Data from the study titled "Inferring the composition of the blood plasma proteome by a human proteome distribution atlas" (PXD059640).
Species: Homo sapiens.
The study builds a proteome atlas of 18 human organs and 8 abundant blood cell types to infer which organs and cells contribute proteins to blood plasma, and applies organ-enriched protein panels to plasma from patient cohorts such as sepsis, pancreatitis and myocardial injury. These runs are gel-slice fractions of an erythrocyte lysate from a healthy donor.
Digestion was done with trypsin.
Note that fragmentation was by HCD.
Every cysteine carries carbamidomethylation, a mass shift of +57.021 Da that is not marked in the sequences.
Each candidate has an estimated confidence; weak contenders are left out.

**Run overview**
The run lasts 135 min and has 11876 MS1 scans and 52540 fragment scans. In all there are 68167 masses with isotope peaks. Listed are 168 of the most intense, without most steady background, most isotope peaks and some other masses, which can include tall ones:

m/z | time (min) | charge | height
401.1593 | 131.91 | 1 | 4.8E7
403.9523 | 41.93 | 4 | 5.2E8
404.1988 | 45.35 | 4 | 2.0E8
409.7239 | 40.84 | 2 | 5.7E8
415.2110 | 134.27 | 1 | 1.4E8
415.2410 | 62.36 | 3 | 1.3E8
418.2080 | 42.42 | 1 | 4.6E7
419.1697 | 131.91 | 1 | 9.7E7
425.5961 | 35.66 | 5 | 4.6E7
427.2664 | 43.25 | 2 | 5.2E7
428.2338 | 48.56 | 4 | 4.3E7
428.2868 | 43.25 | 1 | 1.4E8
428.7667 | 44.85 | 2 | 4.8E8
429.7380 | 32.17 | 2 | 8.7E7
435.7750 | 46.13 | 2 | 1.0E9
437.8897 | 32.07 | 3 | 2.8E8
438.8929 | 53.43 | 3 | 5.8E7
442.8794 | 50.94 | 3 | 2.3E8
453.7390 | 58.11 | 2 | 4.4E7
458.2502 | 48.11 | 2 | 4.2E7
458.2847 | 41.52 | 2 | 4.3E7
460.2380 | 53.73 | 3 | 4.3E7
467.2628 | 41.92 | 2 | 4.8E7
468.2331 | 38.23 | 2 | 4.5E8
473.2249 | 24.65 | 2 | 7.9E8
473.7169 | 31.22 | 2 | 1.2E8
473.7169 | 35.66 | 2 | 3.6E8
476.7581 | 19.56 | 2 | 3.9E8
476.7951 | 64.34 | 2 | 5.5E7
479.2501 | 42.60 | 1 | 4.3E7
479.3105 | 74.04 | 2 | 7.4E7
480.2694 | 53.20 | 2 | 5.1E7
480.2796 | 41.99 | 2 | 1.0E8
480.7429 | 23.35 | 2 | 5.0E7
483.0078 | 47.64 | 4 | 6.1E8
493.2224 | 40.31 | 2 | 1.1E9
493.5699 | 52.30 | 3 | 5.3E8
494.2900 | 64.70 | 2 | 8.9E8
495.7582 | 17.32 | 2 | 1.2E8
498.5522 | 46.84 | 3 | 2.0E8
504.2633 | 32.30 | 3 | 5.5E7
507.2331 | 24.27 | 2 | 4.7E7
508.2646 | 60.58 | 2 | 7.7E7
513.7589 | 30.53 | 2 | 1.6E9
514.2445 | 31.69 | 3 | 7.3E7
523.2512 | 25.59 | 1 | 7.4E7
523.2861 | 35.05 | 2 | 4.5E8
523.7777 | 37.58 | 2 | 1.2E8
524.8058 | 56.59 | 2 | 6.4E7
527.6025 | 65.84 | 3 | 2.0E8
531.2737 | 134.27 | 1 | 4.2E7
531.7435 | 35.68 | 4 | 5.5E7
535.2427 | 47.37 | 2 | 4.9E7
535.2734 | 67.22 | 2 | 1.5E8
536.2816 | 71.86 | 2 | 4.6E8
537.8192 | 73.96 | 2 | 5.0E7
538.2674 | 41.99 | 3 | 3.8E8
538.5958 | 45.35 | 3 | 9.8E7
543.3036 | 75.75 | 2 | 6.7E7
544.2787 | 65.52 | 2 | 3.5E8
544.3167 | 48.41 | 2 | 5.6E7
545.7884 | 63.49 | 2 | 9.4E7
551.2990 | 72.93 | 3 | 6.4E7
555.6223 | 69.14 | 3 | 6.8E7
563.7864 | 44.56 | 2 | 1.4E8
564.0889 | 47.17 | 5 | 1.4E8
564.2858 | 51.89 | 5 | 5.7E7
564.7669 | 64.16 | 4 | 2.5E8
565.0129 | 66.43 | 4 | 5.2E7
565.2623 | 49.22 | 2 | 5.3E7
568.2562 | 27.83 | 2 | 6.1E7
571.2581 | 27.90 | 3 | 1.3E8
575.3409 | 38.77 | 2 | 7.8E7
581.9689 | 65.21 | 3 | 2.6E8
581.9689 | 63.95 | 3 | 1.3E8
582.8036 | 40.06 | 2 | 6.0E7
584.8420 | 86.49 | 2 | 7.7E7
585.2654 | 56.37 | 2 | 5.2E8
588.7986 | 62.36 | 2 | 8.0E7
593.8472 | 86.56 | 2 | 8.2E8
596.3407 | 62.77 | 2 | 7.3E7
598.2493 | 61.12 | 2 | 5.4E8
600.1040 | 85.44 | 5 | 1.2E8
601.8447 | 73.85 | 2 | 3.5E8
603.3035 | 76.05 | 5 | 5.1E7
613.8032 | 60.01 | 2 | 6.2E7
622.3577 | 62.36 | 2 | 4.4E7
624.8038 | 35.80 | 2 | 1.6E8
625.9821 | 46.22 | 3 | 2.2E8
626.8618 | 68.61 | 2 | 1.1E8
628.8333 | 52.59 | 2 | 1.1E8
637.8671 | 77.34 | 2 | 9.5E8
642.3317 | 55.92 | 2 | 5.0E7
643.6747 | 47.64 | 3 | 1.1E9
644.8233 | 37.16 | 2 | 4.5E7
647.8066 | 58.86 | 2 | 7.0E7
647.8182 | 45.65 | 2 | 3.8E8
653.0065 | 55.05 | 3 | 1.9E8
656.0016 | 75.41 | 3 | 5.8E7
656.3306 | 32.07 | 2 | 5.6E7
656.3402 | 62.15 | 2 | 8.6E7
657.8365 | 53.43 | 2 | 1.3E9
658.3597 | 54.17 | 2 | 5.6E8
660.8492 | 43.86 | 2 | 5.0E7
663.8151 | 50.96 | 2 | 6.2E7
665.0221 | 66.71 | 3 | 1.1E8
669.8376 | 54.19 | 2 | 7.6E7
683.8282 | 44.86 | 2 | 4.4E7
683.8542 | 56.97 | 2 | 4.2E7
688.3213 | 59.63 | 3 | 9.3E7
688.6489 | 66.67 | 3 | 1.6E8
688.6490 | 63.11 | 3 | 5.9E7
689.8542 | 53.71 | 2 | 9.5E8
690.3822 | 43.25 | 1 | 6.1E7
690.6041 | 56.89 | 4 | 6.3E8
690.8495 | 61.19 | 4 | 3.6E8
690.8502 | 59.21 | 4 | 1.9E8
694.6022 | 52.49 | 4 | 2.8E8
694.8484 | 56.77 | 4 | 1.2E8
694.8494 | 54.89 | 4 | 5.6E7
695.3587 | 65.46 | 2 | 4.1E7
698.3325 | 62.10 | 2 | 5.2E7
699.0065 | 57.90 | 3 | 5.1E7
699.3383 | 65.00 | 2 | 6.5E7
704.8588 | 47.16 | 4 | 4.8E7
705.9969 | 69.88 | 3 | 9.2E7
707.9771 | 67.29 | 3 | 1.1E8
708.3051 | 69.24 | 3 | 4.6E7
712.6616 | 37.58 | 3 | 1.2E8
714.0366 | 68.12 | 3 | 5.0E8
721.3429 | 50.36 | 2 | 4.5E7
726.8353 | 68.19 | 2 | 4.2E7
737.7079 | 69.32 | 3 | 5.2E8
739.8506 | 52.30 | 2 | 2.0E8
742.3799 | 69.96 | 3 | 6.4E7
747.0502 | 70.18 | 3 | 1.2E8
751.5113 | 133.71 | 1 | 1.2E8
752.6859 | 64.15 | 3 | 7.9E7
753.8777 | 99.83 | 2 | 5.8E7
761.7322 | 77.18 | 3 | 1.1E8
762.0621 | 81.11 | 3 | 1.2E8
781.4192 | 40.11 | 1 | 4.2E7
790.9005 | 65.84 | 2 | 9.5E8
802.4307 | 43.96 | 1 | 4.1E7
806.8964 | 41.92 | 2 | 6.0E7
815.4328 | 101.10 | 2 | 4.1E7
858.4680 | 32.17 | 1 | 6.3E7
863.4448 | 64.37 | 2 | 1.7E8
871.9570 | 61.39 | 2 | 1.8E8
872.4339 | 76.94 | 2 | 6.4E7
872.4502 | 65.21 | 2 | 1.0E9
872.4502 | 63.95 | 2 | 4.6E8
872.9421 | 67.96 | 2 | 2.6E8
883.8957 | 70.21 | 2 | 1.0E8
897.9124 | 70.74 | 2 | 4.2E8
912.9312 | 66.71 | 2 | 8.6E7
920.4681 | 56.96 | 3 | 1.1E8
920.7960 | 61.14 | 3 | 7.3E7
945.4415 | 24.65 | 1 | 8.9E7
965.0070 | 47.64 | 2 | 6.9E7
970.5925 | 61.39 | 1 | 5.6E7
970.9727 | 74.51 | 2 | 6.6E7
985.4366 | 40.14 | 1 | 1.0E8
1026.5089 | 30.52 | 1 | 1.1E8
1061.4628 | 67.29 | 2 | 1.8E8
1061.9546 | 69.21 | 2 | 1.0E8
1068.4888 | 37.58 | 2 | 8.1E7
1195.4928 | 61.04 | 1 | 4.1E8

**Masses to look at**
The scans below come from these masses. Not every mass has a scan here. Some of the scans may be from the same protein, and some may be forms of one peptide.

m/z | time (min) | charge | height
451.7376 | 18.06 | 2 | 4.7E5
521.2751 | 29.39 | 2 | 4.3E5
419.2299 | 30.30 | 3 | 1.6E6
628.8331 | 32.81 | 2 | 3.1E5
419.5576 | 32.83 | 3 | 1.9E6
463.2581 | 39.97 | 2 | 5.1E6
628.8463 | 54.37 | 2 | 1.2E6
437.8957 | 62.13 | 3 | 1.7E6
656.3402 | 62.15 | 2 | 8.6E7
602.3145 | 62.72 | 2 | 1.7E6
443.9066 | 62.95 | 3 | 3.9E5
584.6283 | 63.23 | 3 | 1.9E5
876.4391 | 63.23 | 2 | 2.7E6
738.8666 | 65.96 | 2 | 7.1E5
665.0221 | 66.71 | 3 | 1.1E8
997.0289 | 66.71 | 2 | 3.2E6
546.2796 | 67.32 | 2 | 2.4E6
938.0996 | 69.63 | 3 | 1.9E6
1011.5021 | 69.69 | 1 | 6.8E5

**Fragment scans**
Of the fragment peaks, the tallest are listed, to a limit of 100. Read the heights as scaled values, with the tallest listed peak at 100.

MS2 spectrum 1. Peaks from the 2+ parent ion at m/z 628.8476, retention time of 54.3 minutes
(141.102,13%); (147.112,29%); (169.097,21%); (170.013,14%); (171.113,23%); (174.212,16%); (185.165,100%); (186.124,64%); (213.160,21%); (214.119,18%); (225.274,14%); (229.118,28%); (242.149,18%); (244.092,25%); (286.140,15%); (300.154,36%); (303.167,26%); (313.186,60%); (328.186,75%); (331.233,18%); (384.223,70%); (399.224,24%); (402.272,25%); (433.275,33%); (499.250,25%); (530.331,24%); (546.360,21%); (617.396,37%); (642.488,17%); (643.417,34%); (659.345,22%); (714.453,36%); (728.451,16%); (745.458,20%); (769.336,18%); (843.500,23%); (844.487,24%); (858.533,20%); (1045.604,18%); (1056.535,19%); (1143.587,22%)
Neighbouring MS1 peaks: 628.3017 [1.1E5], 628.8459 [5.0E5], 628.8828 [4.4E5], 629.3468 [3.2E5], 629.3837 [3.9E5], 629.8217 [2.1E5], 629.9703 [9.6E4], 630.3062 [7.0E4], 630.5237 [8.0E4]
First choice: LGDQEAIQAAIK
Confidence: 99%
Other contenders: none
From: Bisphosphoglycerate mutase (BPGM, P07738)
Peak assignments:
384.223 int(AIQA)
313.186 int(AIQ)
714.453 y7+
643.417 y6+
147.112 y1+
402.272 y4+
530.331 y5+
171.113 b2+
843.500 y8+
1143.587 y11+
331.233 y3+
286.140 b3+

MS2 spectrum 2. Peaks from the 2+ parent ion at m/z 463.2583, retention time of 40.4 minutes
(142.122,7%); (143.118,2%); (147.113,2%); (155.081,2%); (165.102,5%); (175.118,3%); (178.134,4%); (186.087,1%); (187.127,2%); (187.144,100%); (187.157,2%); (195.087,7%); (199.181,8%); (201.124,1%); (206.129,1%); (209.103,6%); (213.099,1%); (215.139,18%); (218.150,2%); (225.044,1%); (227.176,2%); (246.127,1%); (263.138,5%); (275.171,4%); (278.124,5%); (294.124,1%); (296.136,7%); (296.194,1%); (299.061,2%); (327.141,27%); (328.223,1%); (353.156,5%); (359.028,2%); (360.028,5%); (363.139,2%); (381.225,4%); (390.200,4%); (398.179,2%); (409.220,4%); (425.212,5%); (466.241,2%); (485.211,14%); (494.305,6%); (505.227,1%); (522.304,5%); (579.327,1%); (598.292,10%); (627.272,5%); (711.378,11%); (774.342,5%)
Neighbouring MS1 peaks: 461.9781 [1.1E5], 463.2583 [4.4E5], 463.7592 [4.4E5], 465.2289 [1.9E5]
First choice: TILISAHGN
Confidence: 99%
Other contenders: none
From: Bisphosphoglycerate mutase (BPGM, P07738)
Peak assignments:
187.144 a2+
327.141 y3+
215.139 b2+
485.211 y5+
711.378 y7+
598.292 y6+
199.181 int(IL-CO)
296.136 int(SAH)
195.087 int(HG)
209.103 int(AH)
278.124 int(SAH-H2O)
353.156 int(SAHG)
409.220 int(ISAH)
398.179 y4+
227.176 int(IL)
201.124 int(IS)
328.223 b3+

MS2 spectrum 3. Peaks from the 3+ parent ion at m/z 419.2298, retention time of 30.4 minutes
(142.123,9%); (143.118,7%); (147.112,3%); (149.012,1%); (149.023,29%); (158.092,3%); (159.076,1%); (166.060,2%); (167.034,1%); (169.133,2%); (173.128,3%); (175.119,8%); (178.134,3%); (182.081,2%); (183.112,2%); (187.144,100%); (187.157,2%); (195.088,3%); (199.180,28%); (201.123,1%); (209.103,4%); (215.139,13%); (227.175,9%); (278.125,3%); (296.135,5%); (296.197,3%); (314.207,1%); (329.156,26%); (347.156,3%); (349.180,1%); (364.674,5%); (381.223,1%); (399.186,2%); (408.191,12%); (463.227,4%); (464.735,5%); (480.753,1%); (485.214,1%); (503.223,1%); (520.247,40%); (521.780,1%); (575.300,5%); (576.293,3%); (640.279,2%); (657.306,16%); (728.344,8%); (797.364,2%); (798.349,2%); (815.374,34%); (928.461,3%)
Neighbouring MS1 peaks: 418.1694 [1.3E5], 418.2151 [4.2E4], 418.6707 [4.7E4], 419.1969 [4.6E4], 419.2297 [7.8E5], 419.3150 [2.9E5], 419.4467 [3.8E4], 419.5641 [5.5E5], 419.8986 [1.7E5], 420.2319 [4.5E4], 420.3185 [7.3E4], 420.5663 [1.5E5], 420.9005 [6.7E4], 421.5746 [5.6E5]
Relative to scan 2, the neutral mass is about 330.17 Da heavier. Shared peaks include scan 2's b2+. Shifted by that mass: that scan's y3+ to 657.306 (y6+ here), y4+ to 728.344 (y7+ here), y5+ to 815.374 (y8+ here), y6+ to 928.461 (y9+ here).
First choice: TILISAHGNSSR
Confidence: 99%
Other contenders: none
From: Bisphosphoglycerate mutase (BPGM, P07738)
Peak assignments:
187.144 a2+
520.247 y5+
815.374 y8+
199.180 int(IL-CO)
329.156 y6++
657.306 y6+
215.139 b2+
408.191 y8++
227.175 int(IL)
728.344 y7+
175.119 y1+
296.135 int(SAH)
364.674 y7++
464.735 y9++
463.227 y4+
209.103 int(AH)
195.088 int(HG)
278.125 int(SAH-H2O)
158.092 y1-NH3+
928.461 y9+
296.197 int(LIS-H2O)
173.128 int(IS-CO)
183.112 int(IS-H2O)
798.349 y8-NH3+
797.364 y8-H2O+
399.186 y8-H2O++
640.279 y6-NH3+
503.223 y5-NH3+
349.180 y3+
201.123 int(IS)
314.207 int(LIS)
159.076 int(SA)

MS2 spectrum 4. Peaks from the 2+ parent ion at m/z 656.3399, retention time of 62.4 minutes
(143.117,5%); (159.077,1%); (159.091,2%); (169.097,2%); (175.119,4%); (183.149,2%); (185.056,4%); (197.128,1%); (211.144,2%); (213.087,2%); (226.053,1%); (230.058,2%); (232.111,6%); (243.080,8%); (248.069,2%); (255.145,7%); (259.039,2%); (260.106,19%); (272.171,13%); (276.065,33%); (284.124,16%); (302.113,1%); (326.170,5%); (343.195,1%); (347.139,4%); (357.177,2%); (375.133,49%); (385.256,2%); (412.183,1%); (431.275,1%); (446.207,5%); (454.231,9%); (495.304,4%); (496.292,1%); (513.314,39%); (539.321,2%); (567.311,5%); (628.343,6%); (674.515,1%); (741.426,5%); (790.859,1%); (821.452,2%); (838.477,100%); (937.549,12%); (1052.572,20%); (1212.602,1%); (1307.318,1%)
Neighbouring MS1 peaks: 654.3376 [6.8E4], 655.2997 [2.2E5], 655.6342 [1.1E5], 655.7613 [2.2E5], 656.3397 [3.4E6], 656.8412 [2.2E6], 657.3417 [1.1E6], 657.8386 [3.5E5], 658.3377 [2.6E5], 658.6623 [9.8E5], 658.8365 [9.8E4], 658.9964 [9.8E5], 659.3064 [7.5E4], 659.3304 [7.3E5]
First choice: VCDVPLDQLPR
Confidence: 99%
Other contenders: none
From: Bisphosphoglycerate mutase (BPGM, P07738)
Peak assignments:
838.477 y7+
375.133 b3+
513.314 y4+
276.065 int(CD)
1052.572 y9+
260.106 b2+
272.171 y2+
937.549 y8+
454.231 int(PLDQ)
255.145 y2-NH3+
232.111 a2+
628.343 y5+
326.170 int(PLD)
567.311 int(PLDQL)
741.426 y6+
495.304 y4-H2O+
347.139 a3+
175.119 y1+
821.452 y7-NH3+
183.149 int(PL-CO)
211.144 int(PL)
385.256 y3+
248.069 int(CD-CO)
357.177 int(LDQ)
1212.602 y10+
496.292 y4-NH3+
197.128 int(VP)

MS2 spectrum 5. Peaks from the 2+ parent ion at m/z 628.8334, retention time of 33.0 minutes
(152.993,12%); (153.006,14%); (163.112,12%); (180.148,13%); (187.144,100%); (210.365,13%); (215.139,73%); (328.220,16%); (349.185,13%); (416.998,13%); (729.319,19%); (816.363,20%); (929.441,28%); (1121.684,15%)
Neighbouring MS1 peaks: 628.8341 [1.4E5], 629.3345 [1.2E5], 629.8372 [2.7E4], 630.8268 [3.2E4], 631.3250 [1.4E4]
Compared with scan 3, this peptide measures about 0.98 Da heavier. The peaks in common include that scan's b2+ and y3+. Shifted by that mass: scan 3's y7+ to 729.319, y8+ to 816.363, y9+ to 929.441.
First choice: TILISAHGN[+0.9840]SSR
Confidence: 85%
Other contenders: something unlisted [15%]
From: Bisphosphoglycerate mutase (BPGM, P07738)
Peak assignments:
187.144 a2+
215.139 b2+
929.441 y9+
816.363 y8+
729.319 y7+
328.220 b3+
349.185 y3+

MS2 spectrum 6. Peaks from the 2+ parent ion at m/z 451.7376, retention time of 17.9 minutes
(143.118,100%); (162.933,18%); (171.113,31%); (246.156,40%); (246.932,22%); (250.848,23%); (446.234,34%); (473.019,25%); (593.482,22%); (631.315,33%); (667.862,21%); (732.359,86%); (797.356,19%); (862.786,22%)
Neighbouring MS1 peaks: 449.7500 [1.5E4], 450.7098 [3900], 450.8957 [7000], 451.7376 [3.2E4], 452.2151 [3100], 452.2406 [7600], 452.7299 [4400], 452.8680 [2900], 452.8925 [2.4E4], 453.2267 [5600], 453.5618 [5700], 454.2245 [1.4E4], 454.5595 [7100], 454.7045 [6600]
First choice: GLTGQAEAR
Confidence: 99%
Other contenders: none
From: Ubiquitin thioesterase OTU1 (YOD1, Q5VVQ6)
Peak assignments:
143.118 a2+
732.359 y7+
246.156 y2+
446.234 y4+
631.315 y6+
171.113 b2+

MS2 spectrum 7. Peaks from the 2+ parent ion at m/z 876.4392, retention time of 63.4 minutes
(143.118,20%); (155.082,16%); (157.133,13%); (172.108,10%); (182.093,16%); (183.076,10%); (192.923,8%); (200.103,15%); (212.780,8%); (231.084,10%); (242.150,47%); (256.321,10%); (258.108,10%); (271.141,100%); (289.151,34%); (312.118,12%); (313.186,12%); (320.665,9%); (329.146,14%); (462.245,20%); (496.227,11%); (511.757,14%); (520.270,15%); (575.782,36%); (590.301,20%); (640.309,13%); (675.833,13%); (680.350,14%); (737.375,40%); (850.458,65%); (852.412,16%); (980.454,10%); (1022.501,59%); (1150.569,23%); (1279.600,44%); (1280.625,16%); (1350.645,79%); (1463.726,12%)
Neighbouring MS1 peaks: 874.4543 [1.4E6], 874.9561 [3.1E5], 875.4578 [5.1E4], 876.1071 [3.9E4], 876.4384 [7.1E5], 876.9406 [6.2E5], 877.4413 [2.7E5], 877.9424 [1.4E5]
First choice: AVGPHQFLGDQEAIQAA
Confidence: 99%
Other contenders: none
From: Bisphosphoglycerate mutase (BPGM, P07738)
Peak assignments:
271.141 y3-H2O+
1350.645 b13+
850.458 b8+
1022.501 b10+
242.150 int(IQ)
1279.600 b12+
737.375 b7+
575.782 b11++
289.151 y3+
1150.569 b11+
590.301 b6+
143.118 a2+
462.245 b5+
155.082 int(GP)
200.103 int(QA)
680.350 int(PHQFLG)
511.757 b10++
329.146 int(QEA)
640.309 b12++
675.833 b13++
1463.726 b14+
313.186 int(AIQ)
258.108 int(QE)
172.108 int(QA-CO)

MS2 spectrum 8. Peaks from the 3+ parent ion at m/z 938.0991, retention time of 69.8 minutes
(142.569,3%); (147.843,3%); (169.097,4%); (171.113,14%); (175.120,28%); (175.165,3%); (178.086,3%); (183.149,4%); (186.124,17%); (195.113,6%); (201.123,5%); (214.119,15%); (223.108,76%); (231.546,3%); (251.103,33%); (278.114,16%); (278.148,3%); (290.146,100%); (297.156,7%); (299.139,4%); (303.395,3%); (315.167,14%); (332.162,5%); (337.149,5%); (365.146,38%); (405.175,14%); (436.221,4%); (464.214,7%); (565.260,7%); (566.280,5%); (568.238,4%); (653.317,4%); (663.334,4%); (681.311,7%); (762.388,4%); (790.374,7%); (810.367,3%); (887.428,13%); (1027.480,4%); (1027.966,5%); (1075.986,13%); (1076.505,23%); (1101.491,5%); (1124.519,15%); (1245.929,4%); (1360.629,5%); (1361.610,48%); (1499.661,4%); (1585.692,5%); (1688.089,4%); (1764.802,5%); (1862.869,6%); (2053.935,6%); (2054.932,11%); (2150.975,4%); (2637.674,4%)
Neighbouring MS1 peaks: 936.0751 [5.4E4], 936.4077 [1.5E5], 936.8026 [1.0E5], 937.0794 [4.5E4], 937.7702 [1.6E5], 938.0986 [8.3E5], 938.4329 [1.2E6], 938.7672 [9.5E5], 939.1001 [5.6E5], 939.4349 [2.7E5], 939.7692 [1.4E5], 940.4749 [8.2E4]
First choice: SYNVTPPPIEESHPYYQEIYN[+0.9840]DR
Confidence: 99%
Other contenders: none
From: Bisphosphoglycerate mutase (BPGM, P07738)
Peak assignments:
290.146 y2+
223.108 a2+
1361.610 y10+
365.146 b3+
251.103 b2+
175.120 y1+
186.124 int(NV-CO)
278.114 int(YN)
1124.519 y18++
214.119 int(NV)
315.167 int(NVT)
405.175 y3+
1075.986 y17++
2054.932 y16+ isotope
297.156 int(NVT-H2O)
565.260 b5+
464.214 b4+
195.113 int(PP)
2053.935 y16+
1101.491 y8+
566.280 int(PPIEE)
332.162 y5-H2O++
201.123 int(VT)
337.149 a3+
1585.692 y12+
436.221 a4+
663.334 int(PPPIEE)
568.238 y4+
653.317 int(PPIEES)
2150.975 y17+
810.367 y6+

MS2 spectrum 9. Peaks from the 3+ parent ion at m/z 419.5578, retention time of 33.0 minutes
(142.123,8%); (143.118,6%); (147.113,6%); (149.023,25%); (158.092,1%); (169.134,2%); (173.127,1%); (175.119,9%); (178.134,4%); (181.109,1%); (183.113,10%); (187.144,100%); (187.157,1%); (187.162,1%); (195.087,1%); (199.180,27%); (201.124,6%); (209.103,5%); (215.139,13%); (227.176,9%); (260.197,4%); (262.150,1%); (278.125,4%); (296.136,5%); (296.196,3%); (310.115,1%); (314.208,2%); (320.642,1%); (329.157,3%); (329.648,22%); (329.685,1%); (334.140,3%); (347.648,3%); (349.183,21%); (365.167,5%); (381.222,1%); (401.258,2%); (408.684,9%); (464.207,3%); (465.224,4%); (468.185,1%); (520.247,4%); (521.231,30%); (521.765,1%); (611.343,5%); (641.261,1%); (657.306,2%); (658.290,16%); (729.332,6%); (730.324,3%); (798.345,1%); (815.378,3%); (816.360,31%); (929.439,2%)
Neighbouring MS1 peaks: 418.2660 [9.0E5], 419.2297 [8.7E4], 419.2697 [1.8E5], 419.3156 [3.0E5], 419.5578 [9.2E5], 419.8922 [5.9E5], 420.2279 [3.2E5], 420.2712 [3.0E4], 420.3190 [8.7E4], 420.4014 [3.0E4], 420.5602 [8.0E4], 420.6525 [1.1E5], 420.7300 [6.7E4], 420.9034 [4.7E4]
Same neutral mass as scan 5, at another charge and at about the same time. Recurring here: that scan's b2+, y3+, y7+, y8+ and y9+.
First choice: TILISAHGN[+0.9840]SSR
Confidence: 99%
Other contenders: none
From: Bisphosphoglycerate mutase (BPGM, P07738)
Peak assignments:
187.144 a2+
816.360 y8+
521.231 y5+
199.180 int(IL-CO)
329.648 y6++
349.183 y3+
658.290 y6+
215.139 b2+
183.113 int(IS-H2O)
175.119 y1+
408.684 y8++
227.176 int(IL)
729.332 y7+
201.124 int(IS)
296.136 int(SAH)
365.167 y7++
209.103 int(AH)
465.224 y9++
278.125 int(SAH-H2O)
464.207 y4+
296.196 int(LIS-H2O)
314.208 int(LIS)
929.439 y9+
158.092 y1-NH3+
310.115 int(HGN[+0.9840])
641.261 y6-NH3+
521.765 y10++
262.150 y2+
195.087 int(HG)
181.109 int(AH-CO)
320.642 y6-H2O++
798.345 y8-H2O+
173.127 int(IS-CO)

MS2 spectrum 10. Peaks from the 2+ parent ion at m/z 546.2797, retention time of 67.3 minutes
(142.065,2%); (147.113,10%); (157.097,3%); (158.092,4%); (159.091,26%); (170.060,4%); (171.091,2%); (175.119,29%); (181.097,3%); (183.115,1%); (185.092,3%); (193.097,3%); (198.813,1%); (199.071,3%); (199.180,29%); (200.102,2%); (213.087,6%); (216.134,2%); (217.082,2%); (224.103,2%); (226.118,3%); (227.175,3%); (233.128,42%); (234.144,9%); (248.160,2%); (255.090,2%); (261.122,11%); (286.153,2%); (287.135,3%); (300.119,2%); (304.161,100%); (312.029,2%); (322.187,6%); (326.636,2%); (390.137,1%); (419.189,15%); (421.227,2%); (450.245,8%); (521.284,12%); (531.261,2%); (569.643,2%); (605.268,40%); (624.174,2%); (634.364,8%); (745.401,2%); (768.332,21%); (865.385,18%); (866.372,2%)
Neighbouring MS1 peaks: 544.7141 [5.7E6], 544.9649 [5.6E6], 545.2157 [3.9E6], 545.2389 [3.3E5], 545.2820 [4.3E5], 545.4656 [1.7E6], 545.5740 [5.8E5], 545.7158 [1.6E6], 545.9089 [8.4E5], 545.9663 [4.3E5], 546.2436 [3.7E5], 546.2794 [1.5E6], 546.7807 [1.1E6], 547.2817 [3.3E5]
First choice: LLPYWN[+0.9840]ER
Confidence: 99%
Other contenders: none
From: Bisphosphoglycerate mutase (BPGM, P07738)
Peak assignments:
304.161 y2+
233.128 int(PY-CO)
605.268 y4+
199.180 a2+
175.119 y1+
159.091 W immonium
768.332 y5+
865.385 y6+
419.189 y3+
261.122 int(PY)
158.092 y1-NH3+
287.135 y2-NH3+
227.175 b2+
286.153 y2-H2O+

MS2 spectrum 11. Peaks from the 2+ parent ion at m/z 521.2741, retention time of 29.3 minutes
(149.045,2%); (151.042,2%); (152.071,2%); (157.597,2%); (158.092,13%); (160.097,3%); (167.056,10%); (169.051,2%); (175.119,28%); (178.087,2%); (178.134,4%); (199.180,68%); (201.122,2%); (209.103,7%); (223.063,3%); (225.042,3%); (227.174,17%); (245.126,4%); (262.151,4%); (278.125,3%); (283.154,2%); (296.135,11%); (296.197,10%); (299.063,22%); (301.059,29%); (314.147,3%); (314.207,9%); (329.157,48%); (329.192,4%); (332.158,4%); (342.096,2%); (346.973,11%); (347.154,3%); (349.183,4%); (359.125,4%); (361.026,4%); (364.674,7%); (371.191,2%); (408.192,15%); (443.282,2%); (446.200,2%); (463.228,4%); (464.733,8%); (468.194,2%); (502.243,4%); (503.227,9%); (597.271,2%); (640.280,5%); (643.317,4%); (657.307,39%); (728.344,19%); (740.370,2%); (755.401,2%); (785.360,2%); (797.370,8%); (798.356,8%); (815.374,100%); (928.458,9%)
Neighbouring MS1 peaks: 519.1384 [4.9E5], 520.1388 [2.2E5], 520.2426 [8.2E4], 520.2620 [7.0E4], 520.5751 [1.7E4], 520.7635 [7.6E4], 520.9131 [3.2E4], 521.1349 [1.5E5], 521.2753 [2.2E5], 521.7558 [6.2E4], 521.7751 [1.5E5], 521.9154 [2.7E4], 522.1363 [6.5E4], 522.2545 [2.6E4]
Relative to scan 3, the neutral mass is about 214.13 Da lighter. Shared peaks include scan 3's y6+, y6++, y7+, y7++, y8+, y8++, y9+ and y9++.
First choice: LISAHGNSSR
Confidence: 99%
Other contenders: none
From: Bisphosphoglycerate mutase (BPGM, P07738)
Peak assignments:
815.374 y8+
199.180 a2+
329.157 y6++
657.307 y6+
175.119 y1+
728.344 y7+
227.174 b2+
408.192 y8++
158.092 y1-NH3+
296.135 int(SAH)
296.197 b3-H2O+
314.207 b3+
928.458 y9+
798.356 y8-NH3+
797.370 y8-H2O+
464.733 y9++
209.103 int(AH)
364.674 y7++
640.280 y6-NH3+
349.183 y3+
502.243 y5-H2O+
463.228 y4+
332.158 y3-NH3+
245.126 y2-NH3+
262.151 y2+
278.125 int(SAH-H2O)
446.200 y4-NH3+
201.122 int(IS)

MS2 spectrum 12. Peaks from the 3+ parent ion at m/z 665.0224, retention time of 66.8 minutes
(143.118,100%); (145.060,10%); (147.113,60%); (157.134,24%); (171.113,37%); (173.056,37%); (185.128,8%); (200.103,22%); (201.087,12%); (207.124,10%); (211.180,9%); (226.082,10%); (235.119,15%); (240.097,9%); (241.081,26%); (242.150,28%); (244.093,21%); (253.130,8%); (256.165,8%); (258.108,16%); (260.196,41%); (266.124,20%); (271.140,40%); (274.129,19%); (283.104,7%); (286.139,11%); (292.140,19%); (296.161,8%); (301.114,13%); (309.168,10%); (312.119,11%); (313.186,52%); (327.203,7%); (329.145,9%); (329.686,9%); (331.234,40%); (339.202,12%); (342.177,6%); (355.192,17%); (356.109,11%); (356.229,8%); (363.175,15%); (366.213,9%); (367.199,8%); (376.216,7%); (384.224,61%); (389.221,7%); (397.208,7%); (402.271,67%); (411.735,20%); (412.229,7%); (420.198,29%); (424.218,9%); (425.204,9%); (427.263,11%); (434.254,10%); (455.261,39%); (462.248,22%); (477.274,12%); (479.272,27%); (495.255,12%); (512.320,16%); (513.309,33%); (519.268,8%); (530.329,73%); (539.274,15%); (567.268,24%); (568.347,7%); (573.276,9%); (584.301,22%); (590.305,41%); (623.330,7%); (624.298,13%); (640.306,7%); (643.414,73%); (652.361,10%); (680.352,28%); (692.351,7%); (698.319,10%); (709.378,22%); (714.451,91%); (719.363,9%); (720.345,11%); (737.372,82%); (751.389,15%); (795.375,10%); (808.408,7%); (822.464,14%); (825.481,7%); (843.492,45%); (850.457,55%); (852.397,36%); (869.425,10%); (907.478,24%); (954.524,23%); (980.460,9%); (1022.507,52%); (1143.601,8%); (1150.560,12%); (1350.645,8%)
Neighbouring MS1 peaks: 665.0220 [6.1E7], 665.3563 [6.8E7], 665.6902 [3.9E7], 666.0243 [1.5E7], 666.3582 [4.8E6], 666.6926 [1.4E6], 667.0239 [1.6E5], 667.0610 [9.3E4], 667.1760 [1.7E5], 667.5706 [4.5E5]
Relative to scan 7, this peptide measures about 241.18 Da heavier. The peaks in common include scan 7's b5+, b6+, b7+, b8+, b10+, b11+, b12++ and b13+. Moved by the same mass: that scan's y3+ to 530.329 (y5+ here).
First choice: AVGPHQFLGDQEAIQAAIK
Confidence: 99%
Other contenders: none
From: Bisphosphoglycerate mutase (BPGM, P07738)
Peak assignments:
143.118 a2+
714.451 y7+
737.372 b7+
530.329 y5+
643.414 y6+
402.271 y4+
384.224 int(AIQA)
147.113 y1+
850.457 b8+
313.186 int(AIQ)
1022.507 b10+
843.492 y8+
590.305 b6+
260.196 y2+
271.140 int(QAA)
331.234 y3+
171.113 b2+
173.056 int(GD)
420.198 int(GPHQ)
680.352 int(PHQFLG)
242.150 int(IQ)
907.478 b9+
567.268 b11-NH3++
157.134 int(AI-CO)
954.524 y9-NH3+
709.378 a7+
200.103 int(QA)
462.248 b5+
244.093 int(DQ)
266.124 int(HQ)
292.140 int(GPH)
258.108 int(QE)
235.119 int(PH)
363.175 int(PHQ)
822.464 a8+
301.114 int(GDQ)
477.274 y9-H2O++
1150.560 b11+
201.087 int(EA)
286.139 int(LGD)
720.345 b7-NH3+
207.124 int(PH-CO)
434.254 a5+
145.060 int(GD-CO)
329.145 int(QEA)
719.363 b7-H2O+
240.097 int(QE-H2O)
573.276 b6-NH3+
185.128 int(AI)
1350.645 b13+
1143.601 y11+
256.165 int(AAI)
825.481 y8-H2O+
623.330 int(PHQFL)
640.306 b12++
389.221 int(QFL)

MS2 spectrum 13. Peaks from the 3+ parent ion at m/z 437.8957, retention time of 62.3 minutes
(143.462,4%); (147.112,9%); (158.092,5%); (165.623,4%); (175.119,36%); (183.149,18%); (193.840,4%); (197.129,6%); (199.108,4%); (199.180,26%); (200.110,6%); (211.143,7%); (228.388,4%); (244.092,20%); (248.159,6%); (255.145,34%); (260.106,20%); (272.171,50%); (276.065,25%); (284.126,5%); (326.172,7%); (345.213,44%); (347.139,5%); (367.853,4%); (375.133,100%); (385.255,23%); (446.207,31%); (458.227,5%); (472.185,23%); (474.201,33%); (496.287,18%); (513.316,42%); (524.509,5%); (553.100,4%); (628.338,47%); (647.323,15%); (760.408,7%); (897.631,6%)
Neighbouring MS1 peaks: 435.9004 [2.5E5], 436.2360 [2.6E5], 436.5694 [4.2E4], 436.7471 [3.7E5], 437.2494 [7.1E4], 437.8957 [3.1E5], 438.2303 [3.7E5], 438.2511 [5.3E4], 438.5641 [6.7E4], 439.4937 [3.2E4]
Same neutral mass as scan 4, in a different charge state and at about the same time. The peaks in common include scan 4's b2+, b3+, y1+, y2+, y3+, y4+ and y5+.
First choice: VCDVPLDQLPR
Confidence: 99%
Other contenders: none
From: Bisphosphoglycerate mutase (BPGM, P07738)
Peak assignments:
375.133 b3+
272.171 y2+
628.338 y5+
513.316 y4+
175.119 y1+
255.145 y2-NH3+
474.201 b4+
446.207 a4+
276.065 int(CD)
385.255 y3+
472.185 int(CDVP)
244.092 int(DQ)
260.106 b2+
496.287 y4-NH3+
183.149 int(PL-CO)
211.143 int(PL)
326.172 int(PLD)
197.129 int(VP)
158.092 y1-NH3+
347.139 a3+

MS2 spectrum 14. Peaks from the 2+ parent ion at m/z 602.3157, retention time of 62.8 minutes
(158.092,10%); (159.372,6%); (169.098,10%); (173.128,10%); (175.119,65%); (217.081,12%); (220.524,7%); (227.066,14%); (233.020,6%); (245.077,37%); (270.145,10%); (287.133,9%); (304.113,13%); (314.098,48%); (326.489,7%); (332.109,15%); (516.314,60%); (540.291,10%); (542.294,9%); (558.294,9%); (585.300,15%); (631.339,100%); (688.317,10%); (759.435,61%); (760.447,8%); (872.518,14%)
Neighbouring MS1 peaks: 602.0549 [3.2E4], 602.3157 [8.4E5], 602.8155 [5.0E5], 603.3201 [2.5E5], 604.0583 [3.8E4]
First choice: [+27.9949]-SESLKDVLER
Confidence: 90%
Other contenders: none
From: Bisphosphoglycerate mutase (BPGM, P07738)
Peak assignments:
631.339 y5+
175.119 y1+
759.435 y6+
516.314 y4+
314.098 b3-H2O+
245.077 b2+
332.109 b3+
872.518 y7+
227.066 b2-H2O+
304.113 a3+
217.081 a2+
158.092 y1-NH3+
688.317 b6+
287.133 y2-NH3+

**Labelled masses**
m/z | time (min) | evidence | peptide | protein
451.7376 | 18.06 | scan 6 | GLTGQAEAR | YOD1
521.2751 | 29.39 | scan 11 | LISAHGNSSR | BPGM
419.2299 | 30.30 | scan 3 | TILISAHGNSSR | BPGM
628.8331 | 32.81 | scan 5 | TILISAHGN[+0.9840]SSR | BPGM
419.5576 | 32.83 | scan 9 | TILISAHGN[+0.9840]SSR | BPGM
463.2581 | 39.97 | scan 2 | TILISAHGN | BPGM
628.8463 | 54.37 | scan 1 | LGDQEAIQAAIK | BPGM
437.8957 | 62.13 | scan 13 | VCDVPLDQLPR | BPGM
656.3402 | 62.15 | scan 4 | VCDVPLDQLPR | BPGM
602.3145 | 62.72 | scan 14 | [+27.9949]-SESLKDVLER | BPGM
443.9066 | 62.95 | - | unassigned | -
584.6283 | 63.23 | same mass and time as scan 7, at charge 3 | AVGPHQFLGDQEAIQAA | BPGM
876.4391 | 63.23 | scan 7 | AVGPHQFLGDQEAIQAA | BPGM
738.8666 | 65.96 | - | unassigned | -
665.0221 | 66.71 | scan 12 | AVGPHQFLGDQEAIQAAIK | BPGM
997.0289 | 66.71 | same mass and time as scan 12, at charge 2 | AVGPHQFLGDQEAIQAAIK | BPGM
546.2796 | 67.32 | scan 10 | LLPYWN[+0.9840]ER | BPGM
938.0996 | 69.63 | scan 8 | SYNVTPPPIEESHPYYQEIYN[+0.9840]DR | BPGM
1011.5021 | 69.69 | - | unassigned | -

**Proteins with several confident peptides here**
- Scans 1, 2, 3, 4, 5, 7, 8, 9, 10, 11, 12, 13 and 14: 10 peptides of Bisphosphoglycerate mutase (BPGM, P07738). These scans cover residues 118-140, 144-172, 182-193 and 228-246 of its 259 residues.